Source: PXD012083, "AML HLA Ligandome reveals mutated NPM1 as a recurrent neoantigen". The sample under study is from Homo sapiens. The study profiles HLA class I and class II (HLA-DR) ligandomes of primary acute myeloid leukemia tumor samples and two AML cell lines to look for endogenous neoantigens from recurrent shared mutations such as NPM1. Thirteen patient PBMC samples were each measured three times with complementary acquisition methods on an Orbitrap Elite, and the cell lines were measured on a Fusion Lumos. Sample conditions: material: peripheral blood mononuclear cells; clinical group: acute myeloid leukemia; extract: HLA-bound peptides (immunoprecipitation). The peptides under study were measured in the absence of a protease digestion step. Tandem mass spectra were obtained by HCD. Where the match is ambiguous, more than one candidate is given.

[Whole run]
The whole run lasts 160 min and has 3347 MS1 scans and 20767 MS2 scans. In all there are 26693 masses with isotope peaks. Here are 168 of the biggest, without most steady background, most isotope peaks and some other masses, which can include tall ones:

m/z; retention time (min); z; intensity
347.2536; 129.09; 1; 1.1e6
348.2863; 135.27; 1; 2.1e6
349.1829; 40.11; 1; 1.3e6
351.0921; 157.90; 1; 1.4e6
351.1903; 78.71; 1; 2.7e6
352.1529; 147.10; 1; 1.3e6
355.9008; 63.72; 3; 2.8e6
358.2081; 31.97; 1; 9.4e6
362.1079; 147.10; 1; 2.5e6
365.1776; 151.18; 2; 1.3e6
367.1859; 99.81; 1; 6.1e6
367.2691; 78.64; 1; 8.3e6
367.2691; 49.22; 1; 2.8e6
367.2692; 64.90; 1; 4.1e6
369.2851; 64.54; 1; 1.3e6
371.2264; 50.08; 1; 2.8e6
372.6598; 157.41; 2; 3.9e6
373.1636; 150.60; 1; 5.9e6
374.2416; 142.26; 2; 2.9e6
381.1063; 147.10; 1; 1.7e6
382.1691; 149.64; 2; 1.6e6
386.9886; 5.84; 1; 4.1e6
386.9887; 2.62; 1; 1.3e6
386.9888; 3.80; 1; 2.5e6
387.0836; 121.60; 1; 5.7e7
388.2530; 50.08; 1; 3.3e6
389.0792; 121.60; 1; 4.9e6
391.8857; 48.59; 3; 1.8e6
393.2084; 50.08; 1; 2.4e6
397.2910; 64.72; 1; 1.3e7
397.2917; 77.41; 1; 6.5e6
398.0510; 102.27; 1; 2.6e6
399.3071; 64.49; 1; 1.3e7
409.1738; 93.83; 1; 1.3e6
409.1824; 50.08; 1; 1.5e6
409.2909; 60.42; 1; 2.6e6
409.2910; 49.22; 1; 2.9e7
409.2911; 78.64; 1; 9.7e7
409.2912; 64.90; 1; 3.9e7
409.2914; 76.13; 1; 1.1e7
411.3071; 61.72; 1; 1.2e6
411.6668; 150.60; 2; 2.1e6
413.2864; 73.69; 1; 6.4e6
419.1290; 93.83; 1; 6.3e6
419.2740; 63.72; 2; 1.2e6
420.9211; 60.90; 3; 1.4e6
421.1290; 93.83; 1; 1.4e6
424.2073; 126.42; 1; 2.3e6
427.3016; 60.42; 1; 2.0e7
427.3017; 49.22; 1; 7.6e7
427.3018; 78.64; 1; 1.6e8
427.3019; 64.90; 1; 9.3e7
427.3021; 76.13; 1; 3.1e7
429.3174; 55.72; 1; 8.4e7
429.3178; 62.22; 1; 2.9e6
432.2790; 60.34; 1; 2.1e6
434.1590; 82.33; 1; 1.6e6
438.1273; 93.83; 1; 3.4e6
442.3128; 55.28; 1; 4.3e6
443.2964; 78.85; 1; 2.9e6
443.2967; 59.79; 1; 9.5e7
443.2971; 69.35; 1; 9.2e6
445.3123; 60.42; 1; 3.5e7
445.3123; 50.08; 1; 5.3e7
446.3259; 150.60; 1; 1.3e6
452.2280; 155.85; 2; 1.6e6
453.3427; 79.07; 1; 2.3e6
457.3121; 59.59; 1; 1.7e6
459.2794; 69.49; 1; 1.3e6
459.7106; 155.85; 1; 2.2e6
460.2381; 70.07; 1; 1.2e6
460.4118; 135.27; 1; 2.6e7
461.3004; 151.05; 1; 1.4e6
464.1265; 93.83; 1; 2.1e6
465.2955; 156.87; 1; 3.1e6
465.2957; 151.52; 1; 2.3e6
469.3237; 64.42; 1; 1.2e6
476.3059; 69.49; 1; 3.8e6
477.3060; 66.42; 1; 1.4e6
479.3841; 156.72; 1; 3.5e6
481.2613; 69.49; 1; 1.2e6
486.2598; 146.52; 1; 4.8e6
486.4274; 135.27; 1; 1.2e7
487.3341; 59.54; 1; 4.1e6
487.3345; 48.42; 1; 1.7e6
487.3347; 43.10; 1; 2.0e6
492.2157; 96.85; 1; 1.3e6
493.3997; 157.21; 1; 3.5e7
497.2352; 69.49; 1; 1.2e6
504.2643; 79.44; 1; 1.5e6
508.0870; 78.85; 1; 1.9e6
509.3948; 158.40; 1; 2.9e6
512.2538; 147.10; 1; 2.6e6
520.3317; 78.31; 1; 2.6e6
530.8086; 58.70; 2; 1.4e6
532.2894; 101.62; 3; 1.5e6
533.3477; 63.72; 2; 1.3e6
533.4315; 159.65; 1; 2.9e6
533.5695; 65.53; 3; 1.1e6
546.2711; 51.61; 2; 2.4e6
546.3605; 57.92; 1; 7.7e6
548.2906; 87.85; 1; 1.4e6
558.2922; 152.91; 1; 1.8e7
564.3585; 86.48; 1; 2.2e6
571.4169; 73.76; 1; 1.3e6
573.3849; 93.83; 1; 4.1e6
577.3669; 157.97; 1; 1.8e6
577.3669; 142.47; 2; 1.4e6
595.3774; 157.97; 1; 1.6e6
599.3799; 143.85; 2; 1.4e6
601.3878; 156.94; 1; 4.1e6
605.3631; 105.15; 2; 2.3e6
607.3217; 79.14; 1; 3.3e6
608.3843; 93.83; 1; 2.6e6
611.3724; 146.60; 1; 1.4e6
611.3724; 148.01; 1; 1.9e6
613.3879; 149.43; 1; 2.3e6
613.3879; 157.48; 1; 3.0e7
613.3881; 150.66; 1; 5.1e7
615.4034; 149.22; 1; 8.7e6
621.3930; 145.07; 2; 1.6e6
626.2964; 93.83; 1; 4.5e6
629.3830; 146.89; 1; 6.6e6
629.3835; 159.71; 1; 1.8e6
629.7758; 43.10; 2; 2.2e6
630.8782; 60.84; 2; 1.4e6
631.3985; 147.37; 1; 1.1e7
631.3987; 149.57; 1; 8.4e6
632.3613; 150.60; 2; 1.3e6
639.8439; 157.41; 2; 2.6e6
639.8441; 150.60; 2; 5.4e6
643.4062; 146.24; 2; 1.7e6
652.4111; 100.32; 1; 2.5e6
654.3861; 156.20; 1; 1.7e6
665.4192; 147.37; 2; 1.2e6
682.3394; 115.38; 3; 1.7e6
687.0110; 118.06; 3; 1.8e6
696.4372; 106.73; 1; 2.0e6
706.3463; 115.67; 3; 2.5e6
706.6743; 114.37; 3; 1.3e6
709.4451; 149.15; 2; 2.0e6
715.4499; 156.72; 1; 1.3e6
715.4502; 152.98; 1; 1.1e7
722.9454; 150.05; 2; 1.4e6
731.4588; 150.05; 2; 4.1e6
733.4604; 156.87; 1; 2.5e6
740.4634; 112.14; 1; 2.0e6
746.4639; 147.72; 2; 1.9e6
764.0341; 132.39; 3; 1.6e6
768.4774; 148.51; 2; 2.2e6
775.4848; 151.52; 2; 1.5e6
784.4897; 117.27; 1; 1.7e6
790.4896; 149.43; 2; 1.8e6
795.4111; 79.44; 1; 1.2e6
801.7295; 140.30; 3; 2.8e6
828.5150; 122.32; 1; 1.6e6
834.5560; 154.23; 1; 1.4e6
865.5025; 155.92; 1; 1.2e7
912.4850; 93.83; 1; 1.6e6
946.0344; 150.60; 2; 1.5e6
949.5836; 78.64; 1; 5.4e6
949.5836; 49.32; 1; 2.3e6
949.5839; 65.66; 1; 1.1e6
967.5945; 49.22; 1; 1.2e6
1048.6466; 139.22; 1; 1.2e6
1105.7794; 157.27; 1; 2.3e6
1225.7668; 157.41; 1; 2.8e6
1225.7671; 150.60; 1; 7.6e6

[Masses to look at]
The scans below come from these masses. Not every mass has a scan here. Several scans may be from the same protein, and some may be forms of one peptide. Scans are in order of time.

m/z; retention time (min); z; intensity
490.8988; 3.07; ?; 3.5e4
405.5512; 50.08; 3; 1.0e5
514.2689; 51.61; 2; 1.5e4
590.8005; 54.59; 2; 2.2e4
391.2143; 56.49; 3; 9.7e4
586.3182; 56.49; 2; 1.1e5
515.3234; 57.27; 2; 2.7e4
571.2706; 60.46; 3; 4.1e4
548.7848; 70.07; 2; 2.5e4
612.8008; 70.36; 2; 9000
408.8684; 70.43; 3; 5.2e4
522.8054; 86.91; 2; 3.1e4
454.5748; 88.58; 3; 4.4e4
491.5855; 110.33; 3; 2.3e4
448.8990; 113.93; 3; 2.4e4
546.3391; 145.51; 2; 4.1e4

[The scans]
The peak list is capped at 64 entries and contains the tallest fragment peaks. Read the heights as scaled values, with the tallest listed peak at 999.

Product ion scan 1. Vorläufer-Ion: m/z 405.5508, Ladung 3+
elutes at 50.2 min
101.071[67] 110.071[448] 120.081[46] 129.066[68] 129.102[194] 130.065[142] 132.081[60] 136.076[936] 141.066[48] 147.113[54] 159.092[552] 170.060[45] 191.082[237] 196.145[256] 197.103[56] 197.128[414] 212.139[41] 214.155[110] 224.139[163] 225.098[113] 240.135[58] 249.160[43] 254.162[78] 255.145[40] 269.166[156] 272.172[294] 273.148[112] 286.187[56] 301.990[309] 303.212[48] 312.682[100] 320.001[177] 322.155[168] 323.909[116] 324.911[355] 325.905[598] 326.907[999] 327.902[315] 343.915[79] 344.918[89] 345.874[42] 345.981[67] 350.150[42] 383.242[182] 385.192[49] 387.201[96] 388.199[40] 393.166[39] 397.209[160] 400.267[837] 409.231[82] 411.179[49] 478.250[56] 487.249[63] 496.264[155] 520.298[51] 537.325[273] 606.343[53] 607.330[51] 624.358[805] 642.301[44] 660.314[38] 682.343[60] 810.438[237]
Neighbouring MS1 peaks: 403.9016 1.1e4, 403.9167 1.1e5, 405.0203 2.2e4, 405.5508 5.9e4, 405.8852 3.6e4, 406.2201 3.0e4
Annotated peaks: y1 +K at 147.113, y2 +R at 303.212, y3 +P at 400.267, y4 +H at 537.325, y4(2+) at 269.166, y5 +S at 624.358, y5(2+) at 312.682, y6 +W at 810.438, y7(2+) +Y at 487.249, y1-18 at 129.102, y2-17 at 286.187, y3-17 at 383.242, y4-17 at 520.298, y5-18 at 606.343, y5-17 at 607.330, y6-17(2+) at 397.209, y7-18(2+) at 478.250, b2-18 at 224.139, b3-18 at 387.201, b5-18 at 660.314, a1 at 101.071, a2 at 214.155, internal SH-28 at 197.103, internal SH at 225.098, internal PR at 254.162, internal YW-28 at 322.155, internal YW at 350.150, internal WSH-18 at 393.166, internal WSH at 411.179, immonium H at 110.071, immonium Y at 136.076, immonium W at 159.092
Candidate: QLYWSHPRK (almost certain, 99%)

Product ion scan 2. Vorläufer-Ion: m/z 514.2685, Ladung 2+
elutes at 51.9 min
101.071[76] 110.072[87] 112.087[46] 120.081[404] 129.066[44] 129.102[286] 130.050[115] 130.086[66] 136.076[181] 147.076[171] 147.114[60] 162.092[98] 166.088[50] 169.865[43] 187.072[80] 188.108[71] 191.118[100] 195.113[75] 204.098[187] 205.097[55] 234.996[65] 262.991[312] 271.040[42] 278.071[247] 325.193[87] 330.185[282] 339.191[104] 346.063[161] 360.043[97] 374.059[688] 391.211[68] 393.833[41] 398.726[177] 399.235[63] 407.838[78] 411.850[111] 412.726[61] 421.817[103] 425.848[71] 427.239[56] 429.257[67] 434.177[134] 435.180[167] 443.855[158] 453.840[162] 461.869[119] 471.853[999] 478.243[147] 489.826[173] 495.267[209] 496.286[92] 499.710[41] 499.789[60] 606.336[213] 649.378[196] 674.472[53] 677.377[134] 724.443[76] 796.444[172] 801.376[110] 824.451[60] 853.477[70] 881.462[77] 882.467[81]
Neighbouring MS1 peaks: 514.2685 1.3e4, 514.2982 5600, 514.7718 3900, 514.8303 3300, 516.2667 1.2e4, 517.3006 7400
Annotated peaks: y1 +Q at 147.076, y2 +G at 204.098, b3 +RSF at 391.211, b4 +S at 478.243, b5 +K at 606.336, b6 +A at 677.377, b6(2+) at 339.191, b7 +F at 824.451, b7(2+) at 412.726, b8 +G at 881.462, y1-18 at 129.066, y1-17 at 130.050, y2-17 at 187.072, b6-18(2+) at 330.185, a6 at 649.378, a7 at 796.444, immonium Q at 101.071, immonium R-17 at 112.087, immonium F at 120.081, b8 M+1 at 882.467
Candidate: RSFSKAFGQ (almost certain, 99%)

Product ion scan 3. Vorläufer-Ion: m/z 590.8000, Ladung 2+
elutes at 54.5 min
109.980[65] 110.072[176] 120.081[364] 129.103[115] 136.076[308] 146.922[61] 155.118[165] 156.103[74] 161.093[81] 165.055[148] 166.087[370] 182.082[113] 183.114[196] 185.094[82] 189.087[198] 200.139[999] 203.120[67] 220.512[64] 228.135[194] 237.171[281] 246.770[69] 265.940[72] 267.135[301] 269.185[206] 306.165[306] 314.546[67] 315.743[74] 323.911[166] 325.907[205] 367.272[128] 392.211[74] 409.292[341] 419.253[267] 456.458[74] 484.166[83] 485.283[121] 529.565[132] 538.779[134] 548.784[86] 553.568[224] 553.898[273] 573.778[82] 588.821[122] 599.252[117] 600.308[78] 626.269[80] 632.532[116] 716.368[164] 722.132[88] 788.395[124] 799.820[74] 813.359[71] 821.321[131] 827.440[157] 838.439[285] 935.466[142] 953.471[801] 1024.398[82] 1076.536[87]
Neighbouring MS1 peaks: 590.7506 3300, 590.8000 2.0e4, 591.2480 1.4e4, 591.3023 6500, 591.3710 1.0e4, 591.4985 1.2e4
Annotated peaks: y1 +F at 166.087, y2 +T at 267.135, y7 at 838.439, y8 +D at 953.471, b2 +NL at 228.135, b7 at 827.440, y8-18 at 935.466, a2 at 200.139, internal AREK at 485.283, immonium F at 120.081
Candidate: NLDAREKSTF (almost certain, 99%)

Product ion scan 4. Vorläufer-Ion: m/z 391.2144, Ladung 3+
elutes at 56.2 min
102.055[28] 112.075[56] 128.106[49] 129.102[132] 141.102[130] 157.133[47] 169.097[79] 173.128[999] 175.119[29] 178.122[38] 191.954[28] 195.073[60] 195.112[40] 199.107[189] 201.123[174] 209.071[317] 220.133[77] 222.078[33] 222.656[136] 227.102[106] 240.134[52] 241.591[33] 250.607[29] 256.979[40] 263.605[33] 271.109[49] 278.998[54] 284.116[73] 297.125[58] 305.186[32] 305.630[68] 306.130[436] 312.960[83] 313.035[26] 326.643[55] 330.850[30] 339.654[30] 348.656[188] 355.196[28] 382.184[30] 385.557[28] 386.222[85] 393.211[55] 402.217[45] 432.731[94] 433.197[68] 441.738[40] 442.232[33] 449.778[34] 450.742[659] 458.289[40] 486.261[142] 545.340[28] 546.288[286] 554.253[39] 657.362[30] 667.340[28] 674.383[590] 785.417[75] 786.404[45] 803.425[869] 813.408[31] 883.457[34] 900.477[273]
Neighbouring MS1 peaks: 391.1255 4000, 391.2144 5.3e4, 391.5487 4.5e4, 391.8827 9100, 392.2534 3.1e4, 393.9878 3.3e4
Annotated peaks: y4 at 546.288, y5 +K at 674.383, y6 +E at 803.425, y6(2+) at 402.217, y7 +P at 900.477, y7(2+) at 450.742, y8(2+) +A at 486.261, b2 +SL at 201.123, y5-17 at 657.362, y6-18 at 785.417, y6-17 at 786.404, y6-18(2+) at 393.211, y7-17 at 883.457, y7-18(2+) at 441.738, y7-17(2+) at 442.232, a2 at 173.128, internal AP-28 at 141.102, internal AP at 169.097, internal PE-28 at 199.107, internal PE at 227.102, internal PEK at 355.196, immonium E at 102.055
Candidate: SLAPEKLREE (almost certain, 99%)

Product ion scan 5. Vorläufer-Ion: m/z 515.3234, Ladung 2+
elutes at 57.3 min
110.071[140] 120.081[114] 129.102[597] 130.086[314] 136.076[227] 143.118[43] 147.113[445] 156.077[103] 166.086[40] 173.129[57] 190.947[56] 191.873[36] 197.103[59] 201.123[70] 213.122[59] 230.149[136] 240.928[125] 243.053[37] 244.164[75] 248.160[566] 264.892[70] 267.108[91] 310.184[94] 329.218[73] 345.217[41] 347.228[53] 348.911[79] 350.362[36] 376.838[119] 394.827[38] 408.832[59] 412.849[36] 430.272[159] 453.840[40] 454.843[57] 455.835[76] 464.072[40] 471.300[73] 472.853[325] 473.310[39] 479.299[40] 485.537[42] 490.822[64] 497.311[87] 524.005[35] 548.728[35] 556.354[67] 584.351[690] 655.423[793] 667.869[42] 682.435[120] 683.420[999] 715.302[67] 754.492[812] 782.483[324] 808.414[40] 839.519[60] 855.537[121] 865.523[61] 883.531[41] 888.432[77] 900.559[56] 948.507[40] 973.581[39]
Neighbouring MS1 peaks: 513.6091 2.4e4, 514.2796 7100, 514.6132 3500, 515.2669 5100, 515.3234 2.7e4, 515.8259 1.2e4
Annotated peaks: y1 +K at 147.113, y2 +T at 248.160, y3 +V at 347.228, b6 at 584.351, b7 +V at 683.420, b8 +V at 782.483, b9 +T at 883.531, y1-18 at 129.102, y1-17 at 130.086, y2-18 at 230.149, y3-18 at 329.218, b2-17 at 197.103, b3-17 at 310.184, b9-18 at 865.523, a6 at 556.354, a7 at 655.423, a8 at 754.492, a9 at 855.537
Candidate: GRILSGVVTK (highly likely, 90%) or KLSTRPVTK (less likely, 5%)
The fragments do not clearly separate these candidates.

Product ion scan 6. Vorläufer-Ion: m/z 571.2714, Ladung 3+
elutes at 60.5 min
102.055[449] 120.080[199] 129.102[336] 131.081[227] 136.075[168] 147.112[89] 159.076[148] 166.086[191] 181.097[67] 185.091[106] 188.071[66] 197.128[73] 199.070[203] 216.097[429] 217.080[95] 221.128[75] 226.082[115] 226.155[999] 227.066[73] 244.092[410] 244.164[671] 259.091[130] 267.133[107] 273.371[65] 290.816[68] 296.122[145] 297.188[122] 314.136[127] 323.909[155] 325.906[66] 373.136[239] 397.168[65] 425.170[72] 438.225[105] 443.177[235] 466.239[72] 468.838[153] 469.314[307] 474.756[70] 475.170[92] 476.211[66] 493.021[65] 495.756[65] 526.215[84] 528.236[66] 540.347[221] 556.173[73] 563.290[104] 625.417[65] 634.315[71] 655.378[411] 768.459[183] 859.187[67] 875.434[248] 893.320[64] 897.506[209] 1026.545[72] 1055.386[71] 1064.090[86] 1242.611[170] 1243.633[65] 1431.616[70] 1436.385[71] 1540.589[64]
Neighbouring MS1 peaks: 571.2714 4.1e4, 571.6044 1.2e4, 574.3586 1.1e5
Annotated peaks: y1 +K at 147.112, y2 +P at 244.164, y4 +PK at 469.314, y5 +A at 540.347, y6 +D at 655.378, y7 +I at 768.459, y8 +E at 897.506, y9 +E at 1026.545, y11 +SE at 1242.611, b2 +NE at 244.092, b3 +E at 373.136, y1-18 at 129.102, y2-18 at 226.155, b2-18 at 226.082, b2-17 at 227.066, a2 at 216.097, internal EPS-18 at 296.122, internal EPS at 314.136, internal EEPS at 443.177, immonium E at 102.055
Candidate: NEEPSEEEIDAPKPK (almost certain, 99%)

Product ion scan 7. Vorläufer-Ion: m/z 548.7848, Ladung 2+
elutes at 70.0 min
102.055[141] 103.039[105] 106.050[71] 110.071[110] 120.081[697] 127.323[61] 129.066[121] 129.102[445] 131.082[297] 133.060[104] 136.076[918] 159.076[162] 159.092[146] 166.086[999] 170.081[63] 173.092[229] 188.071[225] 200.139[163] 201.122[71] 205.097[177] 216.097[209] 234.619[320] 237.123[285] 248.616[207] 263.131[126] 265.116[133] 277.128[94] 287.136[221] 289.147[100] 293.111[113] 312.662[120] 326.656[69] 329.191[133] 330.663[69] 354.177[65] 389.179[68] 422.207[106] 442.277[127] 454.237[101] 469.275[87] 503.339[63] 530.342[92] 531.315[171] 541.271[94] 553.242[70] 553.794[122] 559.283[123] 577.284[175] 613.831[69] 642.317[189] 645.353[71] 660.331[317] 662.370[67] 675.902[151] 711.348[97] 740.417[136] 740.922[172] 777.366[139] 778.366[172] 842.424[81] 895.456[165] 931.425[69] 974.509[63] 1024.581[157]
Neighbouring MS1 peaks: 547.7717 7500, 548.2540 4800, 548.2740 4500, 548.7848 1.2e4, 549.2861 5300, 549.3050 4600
Annotated peaks: y1 +F at 166.086, y2 +A at 237.123, b2 +TN at 216.097, b3 +A at 287.136, b6 +KGS at 559.283, b7 +T at 660.331, b5-18 at 454.237, b6-18 at 541.271, b7-18 at 642.317, immonium F at 120.081
Candidate: TNAKGSTISAF (almost certain, 99%)

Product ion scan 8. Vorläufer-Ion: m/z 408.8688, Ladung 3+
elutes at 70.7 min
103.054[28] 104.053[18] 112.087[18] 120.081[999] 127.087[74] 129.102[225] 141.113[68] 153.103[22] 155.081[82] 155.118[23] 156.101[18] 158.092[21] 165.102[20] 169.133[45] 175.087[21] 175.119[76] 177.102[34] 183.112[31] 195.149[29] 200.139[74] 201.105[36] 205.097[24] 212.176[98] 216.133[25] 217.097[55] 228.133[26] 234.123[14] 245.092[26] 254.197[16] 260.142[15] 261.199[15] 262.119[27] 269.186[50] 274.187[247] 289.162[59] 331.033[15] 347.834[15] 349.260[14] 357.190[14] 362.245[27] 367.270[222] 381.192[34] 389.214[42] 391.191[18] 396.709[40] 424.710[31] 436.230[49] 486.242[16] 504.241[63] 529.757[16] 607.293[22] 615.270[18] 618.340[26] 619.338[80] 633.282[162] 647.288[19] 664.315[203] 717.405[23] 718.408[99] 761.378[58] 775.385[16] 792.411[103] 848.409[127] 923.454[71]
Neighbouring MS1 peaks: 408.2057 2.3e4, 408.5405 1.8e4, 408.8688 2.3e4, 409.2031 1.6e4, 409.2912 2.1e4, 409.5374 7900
Annotated peaks: y1 +R at 175.119, y3 +GG at 289.162, y4 +F at 436.230, y6 +GN at 607.293, y7 +G at 664.315, y8 +K at 792.411, y8(2+) at 396.709, y9 +M at 923.454, b2 +FG at 205.097, y1-17 at 158.092, y7-17 at 647.288, y8-17 at 775.385, a2 at 177.102, internal GP-28 at 127.087, internal GP at 155.081, internal NF-28 at 234.123, internal MK at 260.142, internal NF at 262.119, internal KGGN at 357.190, immonium M at 104.053, immonium R-17 at 112.087, immonium F at 120.081
Candidate: FGPMKGGNFGGR (almost certain, 99%)

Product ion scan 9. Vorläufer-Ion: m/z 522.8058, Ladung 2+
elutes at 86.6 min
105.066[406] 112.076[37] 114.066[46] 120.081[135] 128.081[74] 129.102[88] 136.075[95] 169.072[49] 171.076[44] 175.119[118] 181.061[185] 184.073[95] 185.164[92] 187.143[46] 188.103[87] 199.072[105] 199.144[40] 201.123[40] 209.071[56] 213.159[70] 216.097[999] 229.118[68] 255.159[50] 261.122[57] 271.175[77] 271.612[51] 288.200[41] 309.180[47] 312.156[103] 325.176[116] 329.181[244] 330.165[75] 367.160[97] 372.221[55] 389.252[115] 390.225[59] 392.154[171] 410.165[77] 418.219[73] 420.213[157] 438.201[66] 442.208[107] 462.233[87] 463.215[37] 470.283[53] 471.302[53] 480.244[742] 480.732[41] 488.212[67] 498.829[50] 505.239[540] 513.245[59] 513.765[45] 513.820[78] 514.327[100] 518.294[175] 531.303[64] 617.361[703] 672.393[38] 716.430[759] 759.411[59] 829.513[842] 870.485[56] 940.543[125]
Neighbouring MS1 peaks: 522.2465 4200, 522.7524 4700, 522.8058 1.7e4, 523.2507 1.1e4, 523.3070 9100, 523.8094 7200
Annotated peaks: y1 +R at 175.119, y2 +I at 288.200, y3 +T at 389.252, y4 +E at 518.294, y5 +V at 617.361, y5(2+) at 309.180, y6 +V at 716.430, y7 +L at 829.513, b2 +SQ at 216.097, b3 +L at 329.181, b8 at 870.485, y2-17 at 271.175, y3-17 at 372.221, y8-17 at 940.543, y8-18(2+) at 470.283, b2-17 at 199.072, b3-17 at 312.156, a2 at 188.103, internal LV-28 at 185.164, internal VV at 199.144, internal VE-28 at 201.123, internal LV at 213.159, internal VE at 229.118, internal VET at 330.165
Candidate: SQLVVETIR (almost certain, 99%)

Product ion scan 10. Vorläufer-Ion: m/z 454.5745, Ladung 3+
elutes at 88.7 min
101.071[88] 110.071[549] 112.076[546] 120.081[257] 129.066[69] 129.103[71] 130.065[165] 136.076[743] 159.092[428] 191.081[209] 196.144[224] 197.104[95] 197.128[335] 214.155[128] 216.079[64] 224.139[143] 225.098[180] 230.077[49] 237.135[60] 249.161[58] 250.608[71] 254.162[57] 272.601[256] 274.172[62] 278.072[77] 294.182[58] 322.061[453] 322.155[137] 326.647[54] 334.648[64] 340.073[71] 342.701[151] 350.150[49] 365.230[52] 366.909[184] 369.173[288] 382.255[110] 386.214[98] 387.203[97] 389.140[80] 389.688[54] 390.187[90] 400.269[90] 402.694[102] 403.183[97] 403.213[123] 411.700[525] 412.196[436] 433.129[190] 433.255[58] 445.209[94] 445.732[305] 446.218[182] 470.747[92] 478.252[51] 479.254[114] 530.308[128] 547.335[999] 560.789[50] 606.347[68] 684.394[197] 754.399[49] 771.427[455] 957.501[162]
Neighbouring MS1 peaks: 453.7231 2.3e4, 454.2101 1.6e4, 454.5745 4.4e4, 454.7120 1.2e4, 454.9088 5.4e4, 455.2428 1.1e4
Against scan 1, this peptide measures about 147.07 Da heavier. Shifted by that mass, divided by the ion's charge: scan 1's y1 to 294.182 (y2 here), y3 to 547.335 (y4 here), y4 to 684.394 (y5 here), y4(2+) to 342.701 (y5(2+) here), y5 to 771.427 (y6 here).
Annotated peaks: y2 +KF at 294.182, y4 +PR at 547.335, y4(2+) at 274.172, y5 +H at 684.394, y5(2+) at 342.701, y6 +S at 771.427, y6(2+) at 386.214, y7 +W at 957.501, y7(2+) at 479.254, y8(2+) +Y at 560.789, y3-17 at 433.255, y4-17 at 530.308, y6-17 at 754.399, y7-17(2+) at 470.747, b2-18 at 224.139, b3-18 at 387.203, a1 at 101.071, a2 at 214.155, internal SH-28 at 197.104, internal SH at 225.098, internal PR at 254.162, internal YW-28 at 322.155, internal YW at 350.150, internal PRK at 382.255, internal SHPR at 478.252, immonium H at 110.071, immonium F at 120.081, immonium Y at 136.076, immonium W at 159.092
Candidate: QLYWSHPRKF (almost certain, 99%)

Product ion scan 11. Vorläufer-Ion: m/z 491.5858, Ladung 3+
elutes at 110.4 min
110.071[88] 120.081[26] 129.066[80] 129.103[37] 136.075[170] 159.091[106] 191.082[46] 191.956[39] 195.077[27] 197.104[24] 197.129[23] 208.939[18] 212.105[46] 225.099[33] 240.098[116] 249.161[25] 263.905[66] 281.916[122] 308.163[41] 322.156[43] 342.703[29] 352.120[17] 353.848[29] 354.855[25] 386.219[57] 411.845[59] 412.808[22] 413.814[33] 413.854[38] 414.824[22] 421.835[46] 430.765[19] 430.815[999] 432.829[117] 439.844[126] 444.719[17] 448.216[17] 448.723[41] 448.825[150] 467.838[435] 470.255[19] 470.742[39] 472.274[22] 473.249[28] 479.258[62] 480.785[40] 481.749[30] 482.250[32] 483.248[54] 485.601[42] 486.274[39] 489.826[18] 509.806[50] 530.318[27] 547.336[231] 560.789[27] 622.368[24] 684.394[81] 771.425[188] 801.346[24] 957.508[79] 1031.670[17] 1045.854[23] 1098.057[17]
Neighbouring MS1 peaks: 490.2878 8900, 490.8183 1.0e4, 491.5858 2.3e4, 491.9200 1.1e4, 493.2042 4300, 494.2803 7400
Against scan 10, the neutral mass is about 111.03 Da heavier. Recurring here: that scan's y4, y5, y5(2+), y6, y6(2+), y7, y7(2+) and y8(2+).
Annotated peaks: y4 at 547.336, y5 +H at 684.394, y5(2+) at 342.703, y6 +S at 771.425, y6(2+) at 386.219, y7 +W at 957.508, y7(2+) at 479.258, y8(2+) +Y at 560.789, b2 +[-17.0265]-QQ at 240.098, y7-18(2+) at 470.255, y7-17(2+) at 470.742, a2 at 212.105, immonium H at 110.071, immonium F at 120.081, immonium Y at 136.075, immonium W at 159.091
Candidate: [-17.0265]-QQLYWSHPRKF (almost certain, 99%)

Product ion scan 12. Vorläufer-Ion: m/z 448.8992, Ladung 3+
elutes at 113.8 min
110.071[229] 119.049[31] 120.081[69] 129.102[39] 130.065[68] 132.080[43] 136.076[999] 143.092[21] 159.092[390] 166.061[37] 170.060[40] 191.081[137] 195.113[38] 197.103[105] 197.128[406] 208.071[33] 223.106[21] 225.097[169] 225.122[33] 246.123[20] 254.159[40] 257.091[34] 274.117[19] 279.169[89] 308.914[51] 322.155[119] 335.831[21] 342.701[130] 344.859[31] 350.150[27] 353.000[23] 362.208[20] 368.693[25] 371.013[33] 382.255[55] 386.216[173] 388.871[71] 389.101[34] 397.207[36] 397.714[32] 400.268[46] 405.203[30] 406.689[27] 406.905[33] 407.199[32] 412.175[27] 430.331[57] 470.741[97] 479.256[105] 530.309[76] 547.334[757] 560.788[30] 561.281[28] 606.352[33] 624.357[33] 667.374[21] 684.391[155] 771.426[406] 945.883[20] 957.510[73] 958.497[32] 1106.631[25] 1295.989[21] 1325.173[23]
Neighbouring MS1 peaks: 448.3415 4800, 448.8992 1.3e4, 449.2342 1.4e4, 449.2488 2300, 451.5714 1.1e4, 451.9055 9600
Relative to scan 10, the neutral mass is about 17.03 Da lighter. Recurring here: scan 10's y4, y5, y5(2+), y6, y6(2+), y7, y7(2+) and y8(2+).
Annotated peaks: y4 at 547.334, y5 +H at 684.391, y5(2+) at 342.701, y6 +S at 771.426, y6(2+) at 386.216, y7 +W at 957.510, y7(2+) at 479.256, y8(2+) +Y at 560.788, b2 +[-17.0265]-QL at 225.122, y4-17 at 530.309, y7-17(2+) at 470.741, a2 at 197.128, internal SH-28 at 197.103, internal SH at 225.097, internal WS-28 at 246.123, internal PR at 254.159, internal WS at 274.117, internal YW-28 at 322.155, internal YW at 350.150, internal PRK at 382.255, immonium H at 110.071, immonium F at 120.081, immonium Y at 136.076, immonium W at 159.092
Candidate: [-17.0265]-QLYWSHPRKF (almost certain, 99%)

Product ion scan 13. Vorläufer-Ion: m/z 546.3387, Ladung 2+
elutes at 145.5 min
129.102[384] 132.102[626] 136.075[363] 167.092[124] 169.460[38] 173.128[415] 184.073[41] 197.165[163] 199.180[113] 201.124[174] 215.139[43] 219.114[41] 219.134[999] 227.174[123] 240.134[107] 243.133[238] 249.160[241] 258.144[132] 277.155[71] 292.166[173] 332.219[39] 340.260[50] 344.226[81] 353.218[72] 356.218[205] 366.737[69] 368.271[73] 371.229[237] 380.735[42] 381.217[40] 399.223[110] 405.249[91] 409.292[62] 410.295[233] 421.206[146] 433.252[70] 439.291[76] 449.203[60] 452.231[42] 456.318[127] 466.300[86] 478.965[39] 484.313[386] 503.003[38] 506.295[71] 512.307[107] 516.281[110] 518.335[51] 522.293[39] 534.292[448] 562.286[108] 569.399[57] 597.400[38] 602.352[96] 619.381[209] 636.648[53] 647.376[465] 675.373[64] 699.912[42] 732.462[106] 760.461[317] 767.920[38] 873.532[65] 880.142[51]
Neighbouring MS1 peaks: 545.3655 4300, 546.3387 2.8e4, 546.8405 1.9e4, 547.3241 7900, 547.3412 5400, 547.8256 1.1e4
Annotated peaks: y1 +L at 132.102, y2 +S at 219.134, y3 +L at 332.219, b2 +KE at 258.144, b3 +L at 371.229, b4 +L at 484.313, b5 +L at 597.400, b6 +Y at 760.461, b6(2+) at 380.735, b7 +L at 873.532, y2-18 at 201.124, b2-18 at 240.134, b3-18 at 353.218, b4-18 at 466.300, a4 at 456.318, a5 at 569.399, a6 at 732.462, internal LLL at 340.260, internal ELL at 356.218, immonium Y at 136.075
Candidate: KELLLYLSL (highly likely, 95%)

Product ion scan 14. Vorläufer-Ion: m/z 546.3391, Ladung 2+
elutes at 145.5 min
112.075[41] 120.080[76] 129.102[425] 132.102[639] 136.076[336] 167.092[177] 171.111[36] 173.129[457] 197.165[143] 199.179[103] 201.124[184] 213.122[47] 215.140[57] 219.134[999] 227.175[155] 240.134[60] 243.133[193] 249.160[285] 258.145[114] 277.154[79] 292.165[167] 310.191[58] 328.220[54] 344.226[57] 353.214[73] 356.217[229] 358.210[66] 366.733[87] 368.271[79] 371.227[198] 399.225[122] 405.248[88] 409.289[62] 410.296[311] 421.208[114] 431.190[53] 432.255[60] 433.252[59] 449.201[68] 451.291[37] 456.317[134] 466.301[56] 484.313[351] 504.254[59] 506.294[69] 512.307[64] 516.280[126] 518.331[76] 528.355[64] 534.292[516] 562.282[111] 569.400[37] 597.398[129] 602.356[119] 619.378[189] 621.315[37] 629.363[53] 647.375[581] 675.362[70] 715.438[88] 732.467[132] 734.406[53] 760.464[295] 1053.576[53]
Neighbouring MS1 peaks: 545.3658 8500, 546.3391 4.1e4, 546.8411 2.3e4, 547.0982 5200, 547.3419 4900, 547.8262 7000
Same precursor as scan 13 and at about the same time. The peaks in common include scan 13's b2, b3, b4, b5, b6, y1 and y2.
Annotated peaks: y1 +L at 132.102, y2 +S at 219.134, b2 +KE at 258.145, b3 +L at 371.227, b4 +L at 484.313, b5 +L at 597.398, b6 +Y at 760.464, y2-18 at 201.124, b2-18 at 240.134, b3-18 at 353.214, b4-18 at 466.301, a4 at 456.317, a5 at 569.400, a6 at 732.467, internal ELL at 356.217, immonium Y at 136.076
Candidate: KELLLYLSL (highly likely, 95%)

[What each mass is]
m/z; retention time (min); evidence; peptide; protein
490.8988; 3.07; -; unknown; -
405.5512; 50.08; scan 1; QLYWSHPRK; RPS29
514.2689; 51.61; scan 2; RSFSKAFGQ; DDX21
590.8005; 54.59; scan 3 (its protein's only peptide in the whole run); NLDAREKSTF; BCLAF1 (rests on one peptide)
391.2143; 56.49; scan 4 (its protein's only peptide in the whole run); SLAPEKLREE; MBOAT7 (rests on one peptide)
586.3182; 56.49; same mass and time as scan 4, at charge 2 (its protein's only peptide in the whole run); SLAPEKLREE; MBOAT7 (rests on one peptide)
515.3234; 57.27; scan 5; GRILSGVVTK; RPS11
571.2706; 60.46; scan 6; NEEPSEEEIDAPKPK; DDX21
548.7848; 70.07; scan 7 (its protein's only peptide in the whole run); TNAKGSTISAF; MAX (rests on one peptide)
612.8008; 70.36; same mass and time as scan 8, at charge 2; FGPMKGGNFGGR; HNRNPA1 (or a close relative)
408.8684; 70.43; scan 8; FGPMKGGNFGGR; HNRNPA1 (or a close relative)
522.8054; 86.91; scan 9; SQLVVETIR; H1-10
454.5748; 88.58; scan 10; QLYWSHPRKF; RPS29
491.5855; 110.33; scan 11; [-17.0265]-QQLYWSHPRKF; RPS29
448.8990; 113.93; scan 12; [-17.0265]-QLYWSHPRKF; RPS29
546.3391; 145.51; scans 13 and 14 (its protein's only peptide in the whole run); KELLLYLSL; SNTA1 (rests on one peptide)

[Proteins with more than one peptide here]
- Scans 1, 10, 11 and 12: 3 peptides of Small ribosomal subunit protein uS14 (RPS29, P62273). These scans cover residues 4-14 of its 56 residues.
- Scans 2 and 6: 2 peptides of Nucleolar RNA helicase 2 (DDX21, Q9NR30). These scans cover residues 117-131 and 775-783 of its 783 residues.